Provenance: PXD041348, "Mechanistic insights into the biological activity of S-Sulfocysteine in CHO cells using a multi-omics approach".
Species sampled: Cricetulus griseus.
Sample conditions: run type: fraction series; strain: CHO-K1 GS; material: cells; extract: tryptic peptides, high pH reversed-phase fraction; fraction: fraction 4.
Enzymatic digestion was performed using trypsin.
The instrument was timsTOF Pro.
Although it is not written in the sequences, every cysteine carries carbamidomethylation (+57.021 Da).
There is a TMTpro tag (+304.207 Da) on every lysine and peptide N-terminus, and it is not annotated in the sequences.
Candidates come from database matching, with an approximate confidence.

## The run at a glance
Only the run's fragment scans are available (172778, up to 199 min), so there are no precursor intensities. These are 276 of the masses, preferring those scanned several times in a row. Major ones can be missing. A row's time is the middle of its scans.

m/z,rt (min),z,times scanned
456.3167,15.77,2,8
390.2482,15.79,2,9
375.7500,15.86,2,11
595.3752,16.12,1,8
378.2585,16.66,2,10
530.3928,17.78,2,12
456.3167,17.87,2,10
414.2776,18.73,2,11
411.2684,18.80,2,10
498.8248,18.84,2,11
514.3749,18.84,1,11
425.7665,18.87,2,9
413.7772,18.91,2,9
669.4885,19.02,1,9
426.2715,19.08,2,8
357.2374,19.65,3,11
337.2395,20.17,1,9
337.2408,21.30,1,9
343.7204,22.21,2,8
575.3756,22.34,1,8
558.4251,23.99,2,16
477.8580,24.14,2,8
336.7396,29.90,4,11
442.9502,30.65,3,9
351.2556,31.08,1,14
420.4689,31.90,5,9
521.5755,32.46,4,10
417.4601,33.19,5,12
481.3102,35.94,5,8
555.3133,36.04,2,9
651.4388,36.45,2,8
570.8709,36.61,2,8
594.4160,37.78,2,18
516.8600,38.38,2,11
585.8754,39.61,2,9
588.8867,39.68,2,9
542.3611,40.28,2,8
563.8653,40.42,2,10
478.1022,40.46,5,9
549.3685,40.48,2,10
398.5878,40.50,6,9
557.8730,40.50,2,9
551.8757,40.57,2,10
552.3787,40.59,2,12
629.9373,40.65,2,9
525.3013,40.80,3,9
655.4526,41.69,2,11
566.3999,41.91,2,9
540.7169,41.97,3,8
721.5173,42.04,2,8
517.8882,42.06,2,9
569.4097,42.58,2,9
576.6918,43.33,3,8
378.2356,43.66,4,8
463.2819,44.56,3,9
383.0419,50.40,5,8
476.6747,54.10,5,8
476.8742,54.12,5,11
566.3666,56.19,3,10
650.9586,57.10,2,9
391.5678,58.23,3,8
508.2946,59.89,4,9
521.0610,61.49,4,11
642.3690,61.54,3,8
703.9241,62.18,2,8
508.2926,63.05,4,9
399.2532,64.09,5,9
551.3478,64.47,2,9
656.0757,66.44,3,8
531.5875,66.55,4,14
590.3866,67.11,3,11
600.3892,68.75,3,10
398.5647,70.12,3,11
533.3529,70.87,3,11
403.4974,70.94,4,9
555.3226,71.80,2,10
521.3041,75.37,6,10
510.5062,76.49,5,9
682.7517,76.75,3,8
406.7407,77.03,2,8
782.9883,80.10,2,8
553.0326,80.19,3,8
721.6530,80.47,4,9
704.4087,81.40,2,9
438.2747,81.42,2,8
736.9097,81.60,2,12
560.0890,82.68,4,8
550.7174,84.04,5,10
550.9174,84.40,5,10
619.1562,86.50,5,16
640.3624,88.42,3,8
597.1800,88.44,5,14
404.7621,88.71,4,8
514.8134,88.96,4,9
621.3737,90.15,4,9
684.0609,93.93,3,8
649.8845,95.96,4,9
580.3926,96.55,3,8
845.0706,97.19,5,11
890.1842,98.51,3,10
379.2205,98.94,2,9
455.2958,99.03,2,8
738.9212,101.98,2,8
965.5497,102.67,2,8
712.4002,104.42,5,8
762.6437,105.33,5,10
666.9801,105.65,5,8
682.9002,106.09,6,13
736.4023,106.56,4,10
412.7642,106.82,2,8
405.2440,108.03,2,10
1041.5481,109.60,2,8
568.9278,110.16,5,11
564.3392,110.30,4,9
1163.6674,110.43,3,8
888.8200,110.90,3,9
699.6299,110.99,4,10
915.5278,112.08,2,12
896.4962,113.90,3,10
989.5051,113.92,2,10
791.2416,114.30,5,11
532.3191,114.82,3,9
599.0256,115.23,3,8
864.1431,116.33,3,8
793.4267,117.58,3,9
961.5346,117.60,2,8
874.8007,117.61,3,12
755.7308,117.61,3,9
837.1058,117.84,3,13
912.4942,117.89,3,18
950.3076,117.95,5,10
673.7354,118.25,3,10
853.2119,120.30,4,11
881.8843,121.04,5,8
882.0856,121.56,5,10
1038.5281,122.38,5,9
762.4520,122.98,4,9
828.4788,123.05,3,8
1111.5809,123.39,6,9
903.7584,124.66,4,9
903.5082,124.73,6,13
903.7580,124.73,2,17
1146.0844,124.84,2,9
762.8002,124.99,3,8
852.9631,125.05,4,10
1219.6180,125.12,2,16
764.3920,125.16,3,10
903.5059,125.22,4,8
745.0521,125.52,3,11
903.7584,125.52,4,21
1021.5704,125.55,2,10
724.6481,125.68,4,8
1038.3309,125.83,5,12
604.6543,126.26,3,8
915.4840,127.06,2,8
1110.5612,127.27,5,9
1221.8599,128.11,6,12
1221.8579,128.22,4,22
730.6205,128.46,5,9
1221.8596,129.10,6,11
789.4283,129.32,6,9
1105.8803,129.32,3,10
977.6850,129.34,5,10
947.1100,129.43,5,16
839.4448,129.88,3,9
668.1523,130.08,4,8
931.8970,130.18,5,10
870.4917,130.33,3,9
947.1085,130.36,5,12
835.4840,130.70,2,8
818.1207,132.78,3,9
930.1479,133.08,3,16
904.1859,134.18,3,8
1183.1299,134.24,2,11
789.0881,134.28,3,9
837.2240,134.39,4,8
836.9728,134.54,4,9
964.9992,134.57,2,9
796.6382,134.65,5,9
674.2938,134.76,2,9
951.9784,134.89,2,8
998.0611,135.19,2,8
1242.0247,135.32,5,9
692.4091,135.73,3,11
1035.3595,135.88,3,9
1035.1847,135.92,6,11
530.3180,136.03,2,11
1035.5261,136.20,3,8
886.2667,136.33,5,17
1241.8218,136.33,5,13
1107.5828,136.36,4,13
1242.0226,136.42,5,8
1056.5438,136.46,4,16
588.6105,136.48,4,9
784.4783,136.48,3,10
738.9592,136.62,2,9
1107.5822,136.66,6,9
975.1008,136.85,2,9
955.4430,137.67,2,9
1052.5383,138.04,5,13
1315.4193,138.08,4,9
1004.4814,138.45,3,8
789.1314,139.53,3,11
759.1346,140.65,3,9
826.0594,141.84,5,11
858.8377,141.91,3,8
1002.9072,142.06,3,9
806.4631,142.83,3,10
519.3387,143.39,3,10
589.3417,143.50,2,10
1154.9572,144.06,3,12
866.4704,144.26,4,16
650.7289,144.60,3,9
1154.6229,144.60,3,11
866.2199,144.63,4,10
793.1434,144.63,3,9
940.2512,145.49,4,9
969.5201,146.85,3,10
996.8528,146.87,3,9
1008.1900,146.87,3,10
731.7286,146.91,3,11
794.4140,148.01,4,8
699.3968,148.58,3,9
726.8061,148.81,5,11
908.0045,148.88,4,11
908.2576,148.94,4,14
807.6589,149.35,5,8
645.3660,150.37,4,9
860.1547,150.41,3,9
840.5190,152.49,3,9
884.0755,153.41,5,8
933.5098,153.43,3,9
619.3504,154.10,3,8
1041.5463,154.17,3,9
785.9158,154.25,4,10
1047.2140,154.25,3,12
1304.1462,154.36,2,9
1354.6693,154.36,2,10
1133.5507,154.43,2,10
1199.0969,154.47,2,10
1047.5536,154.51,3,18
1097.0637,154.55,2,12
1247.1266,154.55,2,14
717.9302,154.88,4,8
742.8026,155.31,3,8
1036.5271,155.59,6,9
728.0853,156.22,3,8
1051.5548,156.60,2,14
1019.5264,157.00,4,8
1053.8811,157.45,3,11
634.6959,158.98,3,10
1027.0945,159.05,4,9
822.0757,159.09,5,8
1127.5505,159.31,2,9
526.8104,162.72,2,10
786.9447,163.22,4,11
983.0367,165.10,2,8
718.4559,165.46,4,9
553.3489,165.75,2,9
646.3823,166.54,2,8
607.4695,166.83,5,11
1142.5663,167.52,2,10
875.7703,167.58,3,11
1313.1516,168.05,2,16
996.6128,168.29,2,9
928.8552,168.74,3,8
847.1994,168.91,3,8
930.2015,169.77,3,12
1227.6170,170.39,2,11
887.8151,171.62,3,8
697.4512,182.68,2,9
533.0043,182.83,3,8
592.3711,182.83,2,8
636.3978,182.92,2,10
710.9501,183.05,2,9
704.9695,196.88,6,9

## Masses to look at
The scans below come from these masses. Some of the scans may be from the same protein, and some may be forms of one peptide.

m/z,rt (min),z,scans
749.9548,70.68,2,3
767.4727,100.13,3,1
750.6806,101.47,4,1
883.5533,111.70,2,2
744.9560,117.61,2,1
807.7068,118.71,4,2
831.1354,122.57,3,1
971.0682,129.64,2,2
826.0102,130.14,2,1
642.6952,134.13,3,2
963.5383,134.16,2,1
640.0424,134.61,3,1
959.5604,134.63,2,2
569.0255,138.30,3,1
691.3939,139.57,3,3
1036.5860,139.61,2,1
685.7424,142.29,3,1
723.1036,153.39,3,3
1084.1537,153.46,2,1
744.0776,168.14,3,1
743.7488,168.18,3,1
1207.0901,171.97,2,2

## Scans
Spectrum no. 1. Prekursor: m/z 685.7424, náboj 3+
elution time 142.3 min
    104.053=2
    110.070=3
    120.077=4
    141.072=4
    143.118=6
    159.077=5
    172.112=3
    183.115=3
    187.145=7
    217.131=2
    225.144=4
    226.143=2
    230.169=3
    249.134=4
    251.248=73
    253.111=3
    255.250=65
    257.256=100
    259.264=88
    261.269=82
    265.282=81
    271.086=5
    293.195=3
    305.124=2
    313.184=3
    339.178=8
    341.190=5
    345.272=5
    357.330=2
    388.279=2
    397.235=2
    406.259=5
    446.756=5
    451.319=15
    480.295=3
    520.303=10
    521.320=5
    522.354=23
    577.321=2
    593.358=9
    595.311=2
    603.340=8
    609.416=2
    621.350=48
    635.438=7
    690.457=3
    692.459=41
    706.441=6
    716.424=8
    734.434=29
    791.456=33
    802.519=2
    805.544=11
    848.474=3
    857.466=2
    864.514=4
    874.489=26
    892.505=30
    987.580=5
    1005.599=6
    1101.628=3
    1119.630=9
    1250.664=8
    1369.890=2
ID: TNTIGTLNMLGLAK (confident, 99%)
Explained peaks:
immonium M	104.053
b1	406.259
y1	451.319
b2	520.303
y2	522.354
a3	593.358
b3-H2O	603.340
b3	621.350
y3	635.438
y4	692.459
a4	706.441
b4-H2O	716.424
b4	734.434
b5	791.456
y5	805.544
b6-H2O	874.489
b6	892.505
b7-H2O	987.580
b8-H2O	1101.628
b8	1119.630
b9	1250.664

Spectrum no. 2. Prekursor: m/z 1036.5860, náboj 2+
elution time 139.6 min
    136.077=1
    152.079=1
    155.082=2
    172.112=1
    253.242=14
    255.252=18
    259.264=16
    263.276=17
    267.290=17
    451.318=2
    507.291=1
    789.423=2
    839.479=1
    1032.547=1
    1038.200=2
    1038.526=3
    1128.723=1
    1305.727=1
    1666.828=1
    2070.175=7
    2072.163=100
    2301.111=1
ID: MAPGQLALFSVSDK (fairly confident, 90%)
Explained peaks:
y1	451.318
b2	507.291
b5	789.423
y5	839.479
prec	2072.163

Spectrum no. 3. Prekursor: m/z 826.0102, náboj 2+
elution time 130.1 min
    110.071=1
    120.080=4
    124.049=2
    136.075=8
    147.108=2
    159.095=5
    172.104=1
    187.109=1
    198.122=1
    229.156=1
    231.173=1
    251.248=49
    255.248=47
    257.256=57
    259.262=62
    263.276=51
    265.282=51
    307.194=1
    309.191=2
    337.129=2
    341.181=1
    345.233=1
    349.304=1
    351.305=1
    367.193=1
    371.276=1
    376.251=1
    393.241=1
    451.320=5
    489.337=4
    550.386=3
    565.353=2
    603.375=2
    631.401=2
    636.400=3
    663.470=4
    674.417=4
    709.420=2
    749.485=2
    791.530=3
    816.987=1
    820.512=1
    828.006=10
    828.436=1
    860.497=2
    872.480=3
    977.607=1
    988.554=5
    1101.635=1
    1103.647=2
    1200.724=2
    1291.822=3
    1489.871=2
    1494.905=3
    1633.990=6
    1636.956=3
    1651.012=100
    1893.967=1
ID: ALNAWQLVK (fairly confident, 90%)
Explained peaks:
b1	376.251
y1	451.320
b2	489.337
y2	550.386
b3	603.375
y3	663.470
b4	674.417
y4	791.530
b5	860.497
y5	977.607
b6	988.554
b7	1101.635
prec	1651.012

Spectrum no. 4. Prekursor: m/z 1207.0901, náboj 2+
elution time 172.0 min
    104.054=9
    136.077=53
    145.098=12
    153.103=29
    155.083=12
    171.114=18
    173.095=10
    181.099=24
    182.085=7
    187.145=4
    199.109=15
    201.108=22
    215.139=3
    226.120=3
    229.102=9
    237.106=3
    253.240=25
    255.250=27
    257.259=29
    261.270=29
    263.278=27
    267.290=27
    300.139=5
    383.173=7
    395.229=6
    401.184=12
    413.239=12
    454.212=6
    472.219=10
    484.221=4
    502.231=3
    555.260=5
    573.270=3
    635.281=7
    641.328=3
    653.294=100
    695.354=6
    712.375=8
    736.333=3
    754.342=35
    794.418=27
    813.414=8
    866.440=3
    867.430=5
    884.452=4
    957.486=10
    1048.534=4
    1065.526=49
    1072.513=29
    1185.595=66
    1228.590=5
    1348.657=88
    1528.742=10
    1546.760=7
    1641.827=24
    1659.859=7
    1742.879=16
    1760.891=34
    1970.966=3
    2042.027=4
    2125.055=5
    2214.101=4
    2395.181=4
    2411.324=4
ID: VCMVYDLYPTLTPMATAY (confident, 99%)
Explained peaks:
immonium M	104.054
immonium Y	136.077
int. PT-CO	171.114
int. PT-H2O	181.099
int. TL-CO	187.145
int. PT	199.109
int. TL	215.139
int. PM	229.102
int. PMA	300.139
int. TPMA	401.184
int. PTLT	413.239
int. PMATA	472.219
y6-H2O	635.281
int. PTLTPM	641.328
y6	653.294
b3	695.354
y7-H2O	736.333
y7	754.342
b4	794.418
y8	867.430
b5	957.486
y10	1065.526
b6	1072.513
b7	1185.595
y11	1228.590
b8	1348.657
b10-H2O	1528.742
b10	1546.760
b11-H2O	1641.827
b12-H2O	1742.879
b12	1760.891
b14-H2O	1970.966
b15-H2O	2042.027
b17-H2O	2214.101

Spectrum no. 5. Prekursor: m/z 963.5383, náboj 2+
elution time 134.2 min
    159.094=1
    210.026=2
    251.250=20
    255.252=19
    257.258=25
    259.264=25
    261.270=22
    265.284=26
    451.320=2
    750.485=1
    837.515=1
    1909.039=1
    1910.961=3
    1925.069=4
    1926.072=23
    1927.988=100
ID: CDALNAWQLVK (tentative, 60%)
Explained peaks:
immonium W	159.094
y1	451.320
prec	1926.072

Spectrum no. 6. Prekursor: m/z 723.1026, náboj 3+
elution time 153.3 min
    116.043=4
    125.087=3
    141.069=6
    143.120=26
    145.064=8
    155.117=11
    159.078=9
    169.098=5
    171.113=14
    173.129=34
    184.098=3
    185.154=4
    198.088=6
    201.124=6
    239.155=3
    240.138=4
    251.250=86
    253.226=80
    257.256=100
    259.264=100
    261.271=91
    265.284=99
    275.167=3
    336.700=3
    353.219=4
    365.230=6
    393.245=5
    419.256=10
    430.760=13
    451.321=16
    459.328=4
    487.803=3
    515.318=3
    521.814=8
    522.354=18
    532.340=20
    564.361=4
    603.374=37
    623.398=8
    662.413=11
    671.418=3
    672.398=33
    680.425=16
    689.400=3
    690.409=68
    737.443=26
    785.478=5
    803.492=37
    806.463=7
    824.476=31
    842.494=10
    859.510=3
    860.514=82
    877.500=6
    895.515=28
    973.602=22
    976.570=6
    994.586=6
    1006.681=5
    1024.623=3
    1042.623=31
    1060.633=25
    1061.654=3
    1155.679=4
ID: NLASLGLSLVASGGTAK (confident, 99%)
Explained peaks:
int. LG	171.113
int. SL-CO	173.129
int. SL	201.124
b1	419.256
y1	451.321
b2-NH3	515.318
y2	522.354
b2	532.340
b3	603.374
y3	623.398
y4-H2O	662.413
b4-H2O	672.398
y4	680.425
b4	690.409
y5	737.443
b5-H2O	785.478
b5	803.492
y6-H2O	806.463
y6	824.476
b6-H2O	842.494
b6	860.514
y7-H2O	877.500
y7	895.515
b7	973.602
y8-H2O	976.570
y8	994.586
b8-H2O	1042.623
b8	1060.633

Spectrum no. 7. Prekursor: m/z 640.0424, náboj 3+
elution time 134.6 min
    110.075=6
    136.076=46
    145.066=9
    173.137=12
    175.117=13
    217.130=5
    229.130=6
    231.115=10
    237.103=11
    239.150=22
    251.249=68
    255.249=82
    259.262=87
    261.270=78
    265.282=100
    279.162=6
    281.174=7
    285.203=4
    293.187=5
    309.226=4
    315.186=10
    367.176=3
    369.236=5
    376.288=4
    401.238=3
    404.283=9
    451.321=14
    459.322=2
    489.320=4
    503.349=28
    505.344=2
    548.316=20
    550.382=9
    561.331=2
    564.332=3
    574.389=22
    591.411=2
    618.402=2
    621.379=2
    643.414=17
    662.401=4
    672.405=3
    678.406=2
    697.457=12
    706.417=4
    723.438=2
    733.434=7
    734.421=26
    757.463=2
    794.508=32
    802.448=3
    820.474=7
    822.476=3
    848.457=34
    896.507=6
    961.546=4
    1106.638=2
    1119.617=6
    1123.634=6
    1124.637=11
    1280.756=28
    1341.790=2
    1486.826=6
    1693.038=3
ID: VVACNLYPFVK (confident, 99%)
Explained peaks:
immonium Y	136.076
a1	376.288
b1	404.283
y1	451.321
b2	503.349
y2	550.382
b3	574.389
y3	697.457
b4	734.421
y4	794.508
b5	848.457
b6	961.546

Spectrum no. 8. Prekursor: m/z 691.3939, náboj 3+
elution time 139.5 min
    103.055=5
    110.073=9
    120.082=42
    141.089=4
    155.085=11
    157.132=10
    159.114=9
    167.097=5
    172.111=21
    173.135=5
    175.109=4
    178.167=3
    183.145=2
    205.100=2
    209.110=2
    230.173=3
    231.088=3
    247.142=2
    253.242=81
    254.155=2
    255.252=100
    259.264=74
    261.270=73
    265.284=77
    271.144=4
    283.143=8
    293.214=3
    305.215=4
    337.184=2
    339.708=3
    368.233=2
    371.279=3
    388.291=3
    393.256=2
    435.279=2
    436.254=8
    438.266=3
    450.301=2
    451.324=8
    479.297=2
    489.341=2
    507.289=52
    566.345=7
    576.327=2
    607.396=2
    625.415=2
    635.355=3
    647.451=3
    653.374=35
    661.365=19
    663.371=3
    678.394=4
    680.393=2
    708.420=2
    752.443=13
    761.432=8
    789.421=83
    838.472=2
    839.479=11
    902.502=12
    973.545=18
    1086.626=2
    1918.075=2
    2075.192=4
Same neutral mass as scan 2, in a different charge state and at about the same time. Recurring here: scan 2's b2, b5, y1 and y5.
ID: MAPGQLALFSVSDK (confident, 99%)
Explained peaks:
immonium F	120.082
intact tag	305.215
b1	436.254
y1	451.324
a2	479.297
b2	507.289
y2	566.345
y3	653.374
b4	661.365
y4	752.443
a5	761.432
b5	789.421
y5	839.479
b6	902.502
b7	973.545
b8	1086.626

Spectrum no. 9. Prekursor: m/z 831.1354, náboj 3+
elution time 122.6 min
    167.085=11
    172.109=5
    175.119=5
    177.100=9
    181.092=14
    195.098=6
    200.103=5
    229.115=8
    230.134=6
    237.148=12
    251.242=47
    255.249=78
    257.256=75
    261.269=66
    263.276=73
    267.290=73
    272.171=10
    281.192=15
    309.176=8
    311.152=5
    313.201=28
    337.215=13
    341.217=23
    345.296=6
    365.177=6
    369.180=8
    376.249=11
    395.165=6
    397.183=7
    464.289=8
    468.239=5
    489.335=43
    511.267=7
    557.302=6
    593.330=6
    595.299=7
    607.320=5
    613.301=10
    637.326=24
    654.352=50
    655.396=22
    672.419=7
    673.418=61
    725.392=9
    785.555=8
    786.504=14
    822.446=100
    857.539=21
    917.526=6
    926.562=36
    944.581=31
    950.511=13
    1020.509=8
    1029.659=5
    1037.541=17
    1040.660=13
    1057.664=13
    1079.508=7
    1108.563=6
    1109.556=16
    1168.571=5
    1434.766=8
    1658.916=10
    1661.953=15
ID: ALPSLASLPTQASQPAPPTSPR (confident, 99%)
Explained peaks:
y1	175.119
y2	272.171
b1	376.249
b2	489.335
y5	557.302
y6-NH3	637.326
y6	654.352
b4	673.418
y7	725.392
b5	786.504
y8	822.446
b6	857.539
b7-H2O	926.562
b7	944.581
y9	950.511
y10-NH3	1020.509
a8	1029.659
y10	1037.541
b8	1057.664
y11	1108.563

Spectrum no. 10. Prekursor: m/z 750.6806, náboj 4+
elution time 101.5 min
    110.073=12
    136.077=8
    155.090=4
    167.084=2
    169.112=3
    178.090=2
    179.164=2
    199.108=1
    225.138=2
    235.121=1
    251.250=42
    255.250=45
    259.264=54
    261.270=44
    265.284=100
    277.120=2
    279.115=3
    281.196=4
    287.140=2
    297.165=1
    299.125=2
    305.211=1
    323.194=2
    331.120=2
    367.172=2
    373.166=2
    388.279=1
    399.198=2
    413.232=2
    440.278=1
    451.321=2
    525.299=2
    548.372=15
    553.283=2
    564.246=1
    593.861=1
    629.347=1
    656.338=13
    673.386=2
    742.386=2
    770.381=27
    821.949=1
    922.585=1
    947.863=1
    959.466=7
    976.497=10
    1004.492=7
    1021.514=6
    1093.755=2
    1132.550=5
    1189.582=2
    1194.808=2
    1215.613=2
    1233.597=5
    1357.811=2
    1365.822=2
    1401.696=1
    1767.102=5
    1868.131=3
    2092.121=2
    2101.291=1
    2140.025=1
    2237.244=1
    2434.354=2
ID: YGMNPHQTPAQLYTLKPK (confident, 99%)
Explained peaks:
immonium H	110.073
immonium Y	136.077
intact tag	305.211
int. HQT	367.172
a1	440.278
y1	451.321
b2	525.299
y2	548.372
b3	656.338
a4	742.386
b4	770.381
a6	976.497
b6	1004.492
y4	1093.755
b7	1132.550
y5	1194.808
b8	1233.597
b10	1401.696
y10	1767.102
y11	1868.131

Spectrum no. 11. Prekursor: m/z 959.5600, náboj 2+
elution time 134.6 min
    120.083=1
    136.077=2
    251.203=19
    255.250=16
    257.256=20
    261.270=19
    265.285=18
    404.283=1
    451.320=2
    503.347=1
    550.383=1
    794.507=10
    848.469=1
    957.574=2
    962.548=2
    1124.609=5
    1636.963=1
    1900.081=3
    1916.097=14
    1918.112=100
Same neutral mass as scan 7, in a different charge state and at about the same time. Recurring here: scan 7's b1, b2, b5, y1, y2 and y4.
ID: VVACNLYPFVK (fairly confident, 90%)
Explained peaks:
immonium F	120.083
immonium Y	136.077
b1	404.283
y1	451.320
b2	503.347
y2	550.383
y4	794.507
b5	848.469
y5	957.574
b7	1124.609
prec	1918.112

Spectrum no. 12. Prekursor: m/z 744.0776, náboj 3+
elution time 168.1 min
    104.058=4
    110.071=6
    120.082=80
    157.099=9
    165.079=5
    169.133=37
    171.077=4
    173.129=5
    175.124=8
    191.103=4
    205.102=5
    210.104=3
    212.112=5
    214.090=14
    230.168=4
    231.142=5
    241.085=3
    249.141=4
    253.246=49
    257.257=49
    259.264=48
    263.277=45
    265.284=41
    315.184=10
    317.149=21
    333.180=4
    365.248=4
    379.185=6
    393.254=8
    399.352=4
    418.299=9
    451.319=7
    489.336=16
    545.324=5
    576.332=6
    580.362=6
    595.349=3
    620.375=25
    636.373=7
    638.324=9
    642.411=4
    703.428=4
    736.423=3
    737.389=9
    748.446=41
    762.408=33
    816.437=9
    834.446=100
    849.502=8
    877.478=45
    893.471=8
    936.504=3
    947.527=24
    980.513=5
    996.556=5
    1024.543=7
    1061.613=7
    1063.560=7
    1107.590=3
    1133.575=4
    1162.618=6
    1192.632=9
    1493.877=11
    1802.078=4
ID: GVDWFATVIGMPAEK at M+1 (confident, 99%)
Explained peaks:
immonium F	120.082
y1	451.319
b3	576.332
y2	580.362
y4	748.446
b4	762.408
y6	936.504
b6	980.513
b7-H2O	1063.560
b8-H2O	1162.618

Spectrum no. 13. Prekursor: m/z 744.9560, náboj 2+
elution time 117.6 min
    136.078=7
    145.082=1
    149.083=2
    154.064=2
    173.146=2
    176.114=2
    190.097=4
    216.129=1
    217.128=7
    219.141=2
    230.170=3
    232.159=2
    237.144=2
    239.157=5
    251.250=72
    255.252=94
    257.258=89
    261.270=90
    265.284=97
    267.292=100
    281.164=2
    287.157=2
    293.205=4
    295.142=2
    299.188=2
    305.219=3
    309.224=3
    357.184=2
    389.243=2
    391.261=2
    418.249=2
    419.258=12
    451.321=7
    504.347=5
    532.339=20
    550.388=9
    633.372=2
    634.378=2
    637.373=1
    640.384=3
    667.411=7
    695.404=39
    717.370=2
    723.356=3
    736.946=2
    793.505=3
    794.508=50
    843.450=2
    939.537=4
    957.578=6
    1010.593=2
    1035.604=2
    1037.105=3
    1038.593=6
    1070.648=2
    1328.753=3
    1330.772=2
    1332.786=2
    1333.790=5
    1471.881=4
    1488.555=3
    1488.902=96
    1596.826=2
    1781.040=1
Compared with scan 7, this peptide measures about 429.21 Da lighter. Shared peaks include that scan's y1, y2 and y4. Shifted by that mass: scan 7's b5 to 419.258 (b1 here), b6 to 532.339 (b2 here).
ID: NLYPFVK (fairly confident, 95%)
Explained peaks:
immonium Y	136.078
y4-NH3^2	389.243
a1	391.261
b1	419.258
y1	451.321
a2	504.347
b2	532.339
y2	550.388
a3	667.411
b3	695.404
y4	794.508
b5	939.537
y5	957.578
a6	1010.593
b6	1038.593
y6	1070.648
prec	1488.902

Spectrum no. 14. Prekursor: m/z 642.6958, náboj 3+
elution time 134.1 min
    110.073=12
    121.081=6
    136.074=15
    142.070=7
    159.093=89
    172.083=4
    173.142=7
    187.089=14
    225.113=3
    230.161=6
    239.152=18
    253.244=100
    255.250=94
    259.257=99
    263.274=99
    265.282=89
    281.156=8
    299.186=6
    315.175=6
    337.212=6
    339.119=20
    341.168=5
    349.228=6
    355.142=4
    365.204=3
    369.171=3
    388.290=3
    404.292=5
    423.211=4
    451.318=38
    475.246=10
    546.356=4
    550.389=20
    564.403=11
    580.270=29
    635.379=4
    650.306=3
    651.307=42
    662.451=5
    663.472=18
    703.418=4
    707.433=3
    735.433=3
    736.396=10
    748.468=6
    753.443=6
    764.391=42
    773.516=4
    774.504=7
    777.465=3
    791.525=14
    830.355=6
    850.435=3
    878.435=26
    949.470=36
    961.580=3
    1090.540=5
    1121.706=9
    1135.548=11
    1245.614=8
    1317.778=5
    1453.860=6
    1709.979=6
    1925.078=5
Compared with scan 3, the neutral mass is about 275.06 Da heavier. Shared peaks include that scan's y1, y2, y3 and y4. Shifted by that mass: that scan's b1 to 651.307 (b3 here), b2 to 764.391 (b4 here), b3 to 878.435 (b5 here), b4 to 949.470 (b6 here), b5 to 1135.548 (b7 here).
ID: CDALNAWQLVK (confident, 99%)
Explained peaks:
immonium W	159.093
y1	451.318
y2	550.389
b2	580.270
b3	651.307
y3	663.472
a4	736.396
b4	764.391
y4-H2O	773.516
y4-NH3	774.504
y4	791.525
a5	850.435
b5	878.435
b6	949.470
b7	1135.548

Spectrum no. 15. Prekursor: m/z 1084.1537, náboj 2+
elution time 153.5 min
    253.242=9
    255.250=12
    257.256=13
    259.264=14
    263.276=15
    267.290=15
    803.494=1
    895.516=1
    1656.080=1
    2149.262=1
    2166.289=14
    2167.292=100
ID: NLASLGLSLVASGGTAK (tentative, 60%)
Explained peaks:
b5	803.494
y7	895.516
prec	2167.292

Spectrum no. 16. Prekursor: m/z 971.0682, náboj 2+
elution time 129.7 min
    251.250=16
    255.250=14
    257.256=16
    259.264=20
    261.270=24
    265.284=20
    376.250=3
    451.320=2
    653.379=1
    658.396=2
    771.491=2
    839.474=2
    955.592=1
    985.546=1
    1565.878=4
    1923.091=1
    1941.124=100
Compared with scan 2, this peptide measures about 131.04 Da lighter. Shared peaks include that scan's y1 and y5. Shifted by that mass: that scan's b2 to 376.250 (b1 here), b5 to 658.396 (b4 here).
ID: APGQLALFSVSDK (fairly confident, 90%)
Explained peaks:
b1	376.250
y1	451.320
y3	653.379
b4	658.396
y5	839.474
b7	955.592
y12	1565.878
prec	1941.124

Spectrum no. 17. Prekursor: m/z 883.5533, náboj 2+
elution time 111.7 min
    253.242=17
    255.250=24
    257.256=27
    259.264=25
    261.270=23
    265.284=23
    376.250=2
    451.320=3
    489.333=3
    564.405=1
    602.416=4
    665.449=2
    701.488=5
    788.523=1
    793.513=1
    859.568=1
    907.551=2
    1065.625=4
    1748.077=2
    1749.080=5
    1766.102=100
ID: ALLVSANQTLK (fairly confident, 90%)
Explained peaks:
b1	376.250
y1	451.320
b2	489.333
y2	564.405
b3	602.416
y3	665.449
b4	701.488
b5	788.523
y4	793.513
b6	859.568
y5	907.551
y7	1065.625
prec	1766.102

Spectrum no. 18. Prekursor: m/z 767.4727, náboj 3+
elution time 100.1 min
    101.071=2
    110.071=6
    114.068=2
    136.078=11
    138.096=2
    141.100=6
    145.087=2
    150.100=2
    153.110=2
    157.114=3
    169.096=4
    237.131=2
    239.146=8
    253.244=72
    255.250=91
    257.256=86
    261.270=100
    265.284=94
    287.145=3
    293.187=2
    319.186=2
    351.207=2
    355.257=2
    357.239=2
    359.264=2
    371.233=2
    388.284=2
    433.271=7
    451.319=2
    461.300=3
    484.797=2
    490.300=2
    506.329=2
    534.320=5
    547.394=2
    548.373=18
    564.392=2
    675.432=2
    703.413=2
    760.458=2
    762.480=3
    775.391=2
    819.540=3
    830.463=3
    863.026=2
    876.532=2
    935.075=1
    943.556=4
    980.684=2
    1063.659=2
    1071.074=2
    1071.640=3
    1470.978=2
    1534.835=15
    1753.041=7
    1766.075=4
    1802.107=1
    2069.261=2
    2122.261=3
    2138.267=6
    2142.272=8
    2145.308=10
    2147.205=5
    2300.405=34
ID: QTPAQLYTLKPK (fairly confident, 90%)
Explained peaks:
immonium Q	101.071
immonium Y	136.078
b1	433.271
y1	451.319
a2	506.329
b2	534.320
y4^2	547.394
y2	548.373
b5	830.463
b6	943.556
y3	980.684
y7	1470.978
b10	1753.041
prec	2300.405

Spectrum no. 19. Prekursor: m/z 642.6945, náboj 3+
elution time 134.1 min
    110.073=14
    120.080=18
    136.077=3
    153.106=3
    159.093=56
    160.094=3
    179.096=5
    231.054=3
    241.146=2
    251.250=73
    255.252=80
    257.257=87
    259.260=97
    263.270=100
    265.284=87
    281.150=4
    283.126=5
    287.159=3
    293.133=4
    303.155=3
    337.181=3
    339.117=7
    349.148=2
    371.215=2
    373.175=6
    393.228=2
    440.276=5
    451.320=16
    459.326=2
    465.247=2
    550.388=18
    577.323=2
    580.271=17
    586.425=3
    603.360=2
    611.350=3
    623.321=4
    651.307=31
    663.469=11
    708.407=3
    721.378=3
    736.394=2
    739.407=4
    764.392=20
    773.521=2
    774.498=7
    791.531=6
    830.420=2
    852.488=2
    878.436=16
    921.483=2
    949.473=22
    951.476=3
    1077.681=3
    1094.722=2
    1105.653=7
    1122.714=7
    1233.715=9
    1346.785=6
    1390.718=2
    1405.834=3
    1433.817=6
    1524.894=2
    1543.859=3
Same precursor as scan 14 and at about the same time. The peaks in common include scan 14's b3, b4, b5, b6, y1, y2, y3 and y4.
ID: CDALNAWQLVK (confident, 99%)
Explained peaks:
immonium W	159.093
y1	451.320
b1	465.247
y2	550.388
b2	580.271
b3	651.307
y3	663.469
a4	736.394
b4	764.392
y4-H2O	773.521
y4-NH3	774.498
y4	791.531
b5	878.436
a6	921.483
b6	949.473

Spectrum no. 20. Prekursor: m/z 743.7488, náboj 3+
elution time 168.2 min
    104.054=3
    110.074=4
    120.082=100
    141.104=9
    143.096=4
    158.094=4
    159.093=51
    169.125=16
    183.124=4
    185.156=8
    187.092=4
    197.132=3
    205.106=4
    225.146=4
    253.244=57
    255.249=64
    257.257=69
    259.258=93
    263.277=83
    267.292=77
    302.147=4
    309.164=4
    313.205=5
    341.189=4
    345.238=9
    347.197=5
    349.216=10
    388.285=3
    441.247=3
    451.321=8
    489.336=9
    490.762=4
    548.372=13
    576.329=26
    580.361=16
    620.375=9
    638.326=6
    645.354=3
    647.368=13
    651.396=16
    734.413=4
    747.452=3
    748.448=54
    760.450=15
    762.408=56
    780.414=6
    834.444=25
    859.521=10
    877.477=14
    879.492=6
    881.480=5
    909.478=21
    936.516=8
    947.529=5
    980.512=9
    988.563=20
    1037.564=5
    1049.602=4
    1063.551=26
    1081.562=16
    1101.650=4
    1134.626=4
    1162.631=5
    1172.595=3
ID: GVDWFATVIGMPAEK (confident, 99%)
Explained peaks:
immonium M	104.054
immonium F	120.082
immonium W	159.093
y1	451.321
b3	576.329
y2	580.361
y3	651.396
y11^2	734.413
y4	748.448
b4	762.408
y5	879.492
a5	881.480
b5	909.478
y6	936.516
b6	980.512
y7	1049.602
b7-H2O	1063.551
b7	1081.562
b8-H2O	1162.631
Apparently also in the isolation window: LAMQEFM(+15.99)ILPVGASTFR (3+, m/z 744.40): b2 489.336, b3 620.375, y6 638.326, y8 834.444, b5 877.477, y9 947.529

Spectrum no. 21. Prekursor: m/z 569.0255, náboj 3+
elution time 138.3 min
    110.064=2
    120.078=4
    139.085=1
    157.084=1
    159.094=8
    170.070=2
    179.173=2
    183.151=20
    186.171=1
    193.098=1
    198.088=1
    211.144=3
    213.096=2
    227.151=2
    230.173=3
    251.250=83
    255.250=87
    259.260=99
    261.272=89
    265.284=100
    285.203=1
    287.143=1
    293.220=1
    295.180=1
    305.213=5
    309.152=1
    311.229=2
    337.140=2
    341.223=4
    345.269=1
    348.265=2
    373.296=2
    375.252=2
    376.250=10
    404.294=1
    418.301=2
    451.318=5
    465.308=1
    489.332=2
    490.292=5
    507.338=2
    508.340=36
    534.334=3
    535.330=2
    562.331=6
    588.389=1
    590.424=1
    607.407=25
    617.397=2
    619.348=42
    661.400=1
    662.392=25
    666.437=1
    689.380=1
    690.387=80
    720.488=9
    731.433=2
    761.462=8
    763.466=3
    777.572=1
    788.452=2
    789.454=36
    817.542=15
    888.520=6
ID: AWGAVVPLVGK (confident, 99%)
Explained peaks:
intact tag	305.213
b1	376.250
y1	451.318
y2	508.340
a2	534.334
b2	562.331
y3	607.407
b3	619.348
a4	662.392
b4	690.387
y4	720.488
a5	761.462
b5	789.454
y5	817.542
b6	888.520

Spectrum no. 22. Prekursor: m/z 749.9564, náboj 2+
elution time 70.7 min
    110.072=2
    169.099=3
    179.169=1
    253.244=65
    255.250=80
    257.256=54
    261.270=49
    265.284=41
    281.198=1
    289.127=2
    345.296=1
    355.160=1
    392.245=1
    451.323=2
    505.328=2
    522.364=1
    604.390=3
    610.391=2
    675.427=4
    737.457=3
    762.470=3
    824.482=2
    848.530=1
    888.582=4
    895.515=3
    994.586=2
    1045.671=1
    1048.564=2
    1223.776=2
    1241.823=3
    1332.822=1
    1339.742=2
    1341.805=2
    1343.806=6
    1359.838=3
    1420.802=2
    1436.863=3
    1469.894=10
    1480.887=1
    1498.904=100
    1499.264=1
Compared with scan 6, this peptide measures about 668.39 Da lighter. Recurring here: that scan's y1, y2, y5, y6, y7 and y8. Shifted by that mass: scan 6's b8 to 392.245 (b1 here).
ID: SLVASGGTAK (fairly confident, 90%)
Explained peaks:
b1	392.245
y1	451.323
b2	505.328
y2	522.364
b3	604.390
b4	675.427
y5	737.457
b5	762.470
y6	824.482
y7	895.515
y8	994.586
prec	1498.904

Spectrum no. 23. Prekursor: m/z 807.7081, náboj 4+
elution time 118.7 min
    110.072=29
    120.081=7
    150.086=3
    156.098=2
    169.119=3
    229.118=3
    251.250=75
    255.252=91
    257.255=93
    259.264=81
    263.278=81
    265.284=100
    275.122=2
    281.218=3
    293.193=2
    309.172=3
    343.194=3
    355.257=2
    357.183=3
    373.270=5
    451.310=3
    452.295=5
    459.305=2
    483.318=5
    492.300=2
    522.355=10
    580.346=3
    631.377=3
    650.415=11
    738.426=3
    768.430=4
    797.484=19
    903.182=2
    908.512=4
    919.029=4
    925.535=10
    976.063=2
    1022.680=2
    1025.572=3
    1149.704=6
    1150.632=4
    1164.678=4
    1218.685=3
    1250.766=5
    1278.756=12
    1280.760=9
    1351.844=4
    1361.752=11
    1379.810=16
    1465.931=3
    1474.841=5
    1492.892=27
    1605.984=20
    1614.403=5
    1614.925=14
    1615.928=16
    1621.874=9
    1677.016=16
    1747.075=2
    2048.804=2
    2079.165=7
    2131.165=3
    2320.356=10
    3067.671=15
ID: KIDGQQTIIACIESHQFQAK (confident, 99%)
Explained peaks:
immonium H	110.072
immonium F	120.081
int. QTI	343.194
b3^2	483.318
y2	522.355
b6-NH3^2	631.377
y3	650.415
b8-NH3^2	738.426
b15^3	768.430
y4	797.484
y5-NH3	908.512
b11^2	919.029
y5	925.535
a6	1250.766
b6	1278.756
b7	1379.810
b8	1492.892
b9	1605.984
prec^2	1614.403
b10	1677.016
b13	2079.165

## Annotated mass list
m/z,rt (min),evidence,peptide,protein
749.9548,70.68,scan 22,SLVASGGTAK,Atic
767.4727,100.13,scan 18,QTPAQLYTLKPK,Atic
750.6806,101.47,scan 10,YGMNPHQTPAQLYTLKPK,Atic
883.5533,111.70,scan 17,ALLVSANQTLK,Usp48
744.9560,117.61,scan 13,NLYPFVK,Atic
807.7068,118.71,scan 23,KIDGQQTIIACIESHQFQAK,Capza2
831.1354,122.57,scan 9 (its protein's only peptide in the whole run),ALPSLASLPTQASQPAPPTSPR,TBC1 domain family member 4 (A0A8C2LH03) (rests on one peptide)
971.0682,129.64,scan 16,APGQLALFSVSDK,Atic
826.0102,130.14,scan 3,ALNAWQLVK,Atic
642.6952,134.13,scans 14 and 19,CDALNAWQLVK,Atic
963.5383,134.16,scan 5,CDALNAWQLVK (uncertain),"Atic, if the peptide is right"
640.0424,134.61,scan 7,VVACNLYPFVK,Atic
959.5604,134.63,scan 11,VVACNLYPFVK,Atic
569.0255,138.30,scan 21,AWGAVVPLVGK,CYFIP-related Rac1 interactor B isoform X1 (A0A9J7K1S0)
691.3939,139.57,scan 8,MAPGQLALFSVSDK,Atic
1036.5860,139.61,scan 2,MAPGQLALFSVSDK,Atic
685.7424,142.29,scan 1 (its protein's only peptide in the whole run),TNTIGTLNMLGLAK,Uxs1 (rests on one peptide)
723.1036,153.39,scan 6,NLASLGLSLVASGGTAK,Atic
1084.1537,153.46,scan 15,NLASLGLSLVASGGTAK (uncertain),"Atic, if the peptide is right"
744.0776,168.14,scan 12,GVDWFATVIGMPAEK at M+1,Mfsd10
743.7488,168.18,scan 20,GVDWFATVIGMPAEK,Mfsd10
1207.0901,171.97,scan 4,VCMVYDLYPTLTPMATAY,Atic

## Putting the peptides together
- Scans 2, 3, 4, 6, 7, 8, 10, 11, 13, 14, 16, 18, 19 and 22: 11 peptides of Bifunctional purine biosynthesis protein ATIC (Atic, G3I1V4). These scans cover residues 1-14, 23-39, 98-108, 208-225, 241-251 and 286-303 of its 592 residues. Scans 5 and 15 may belong here too.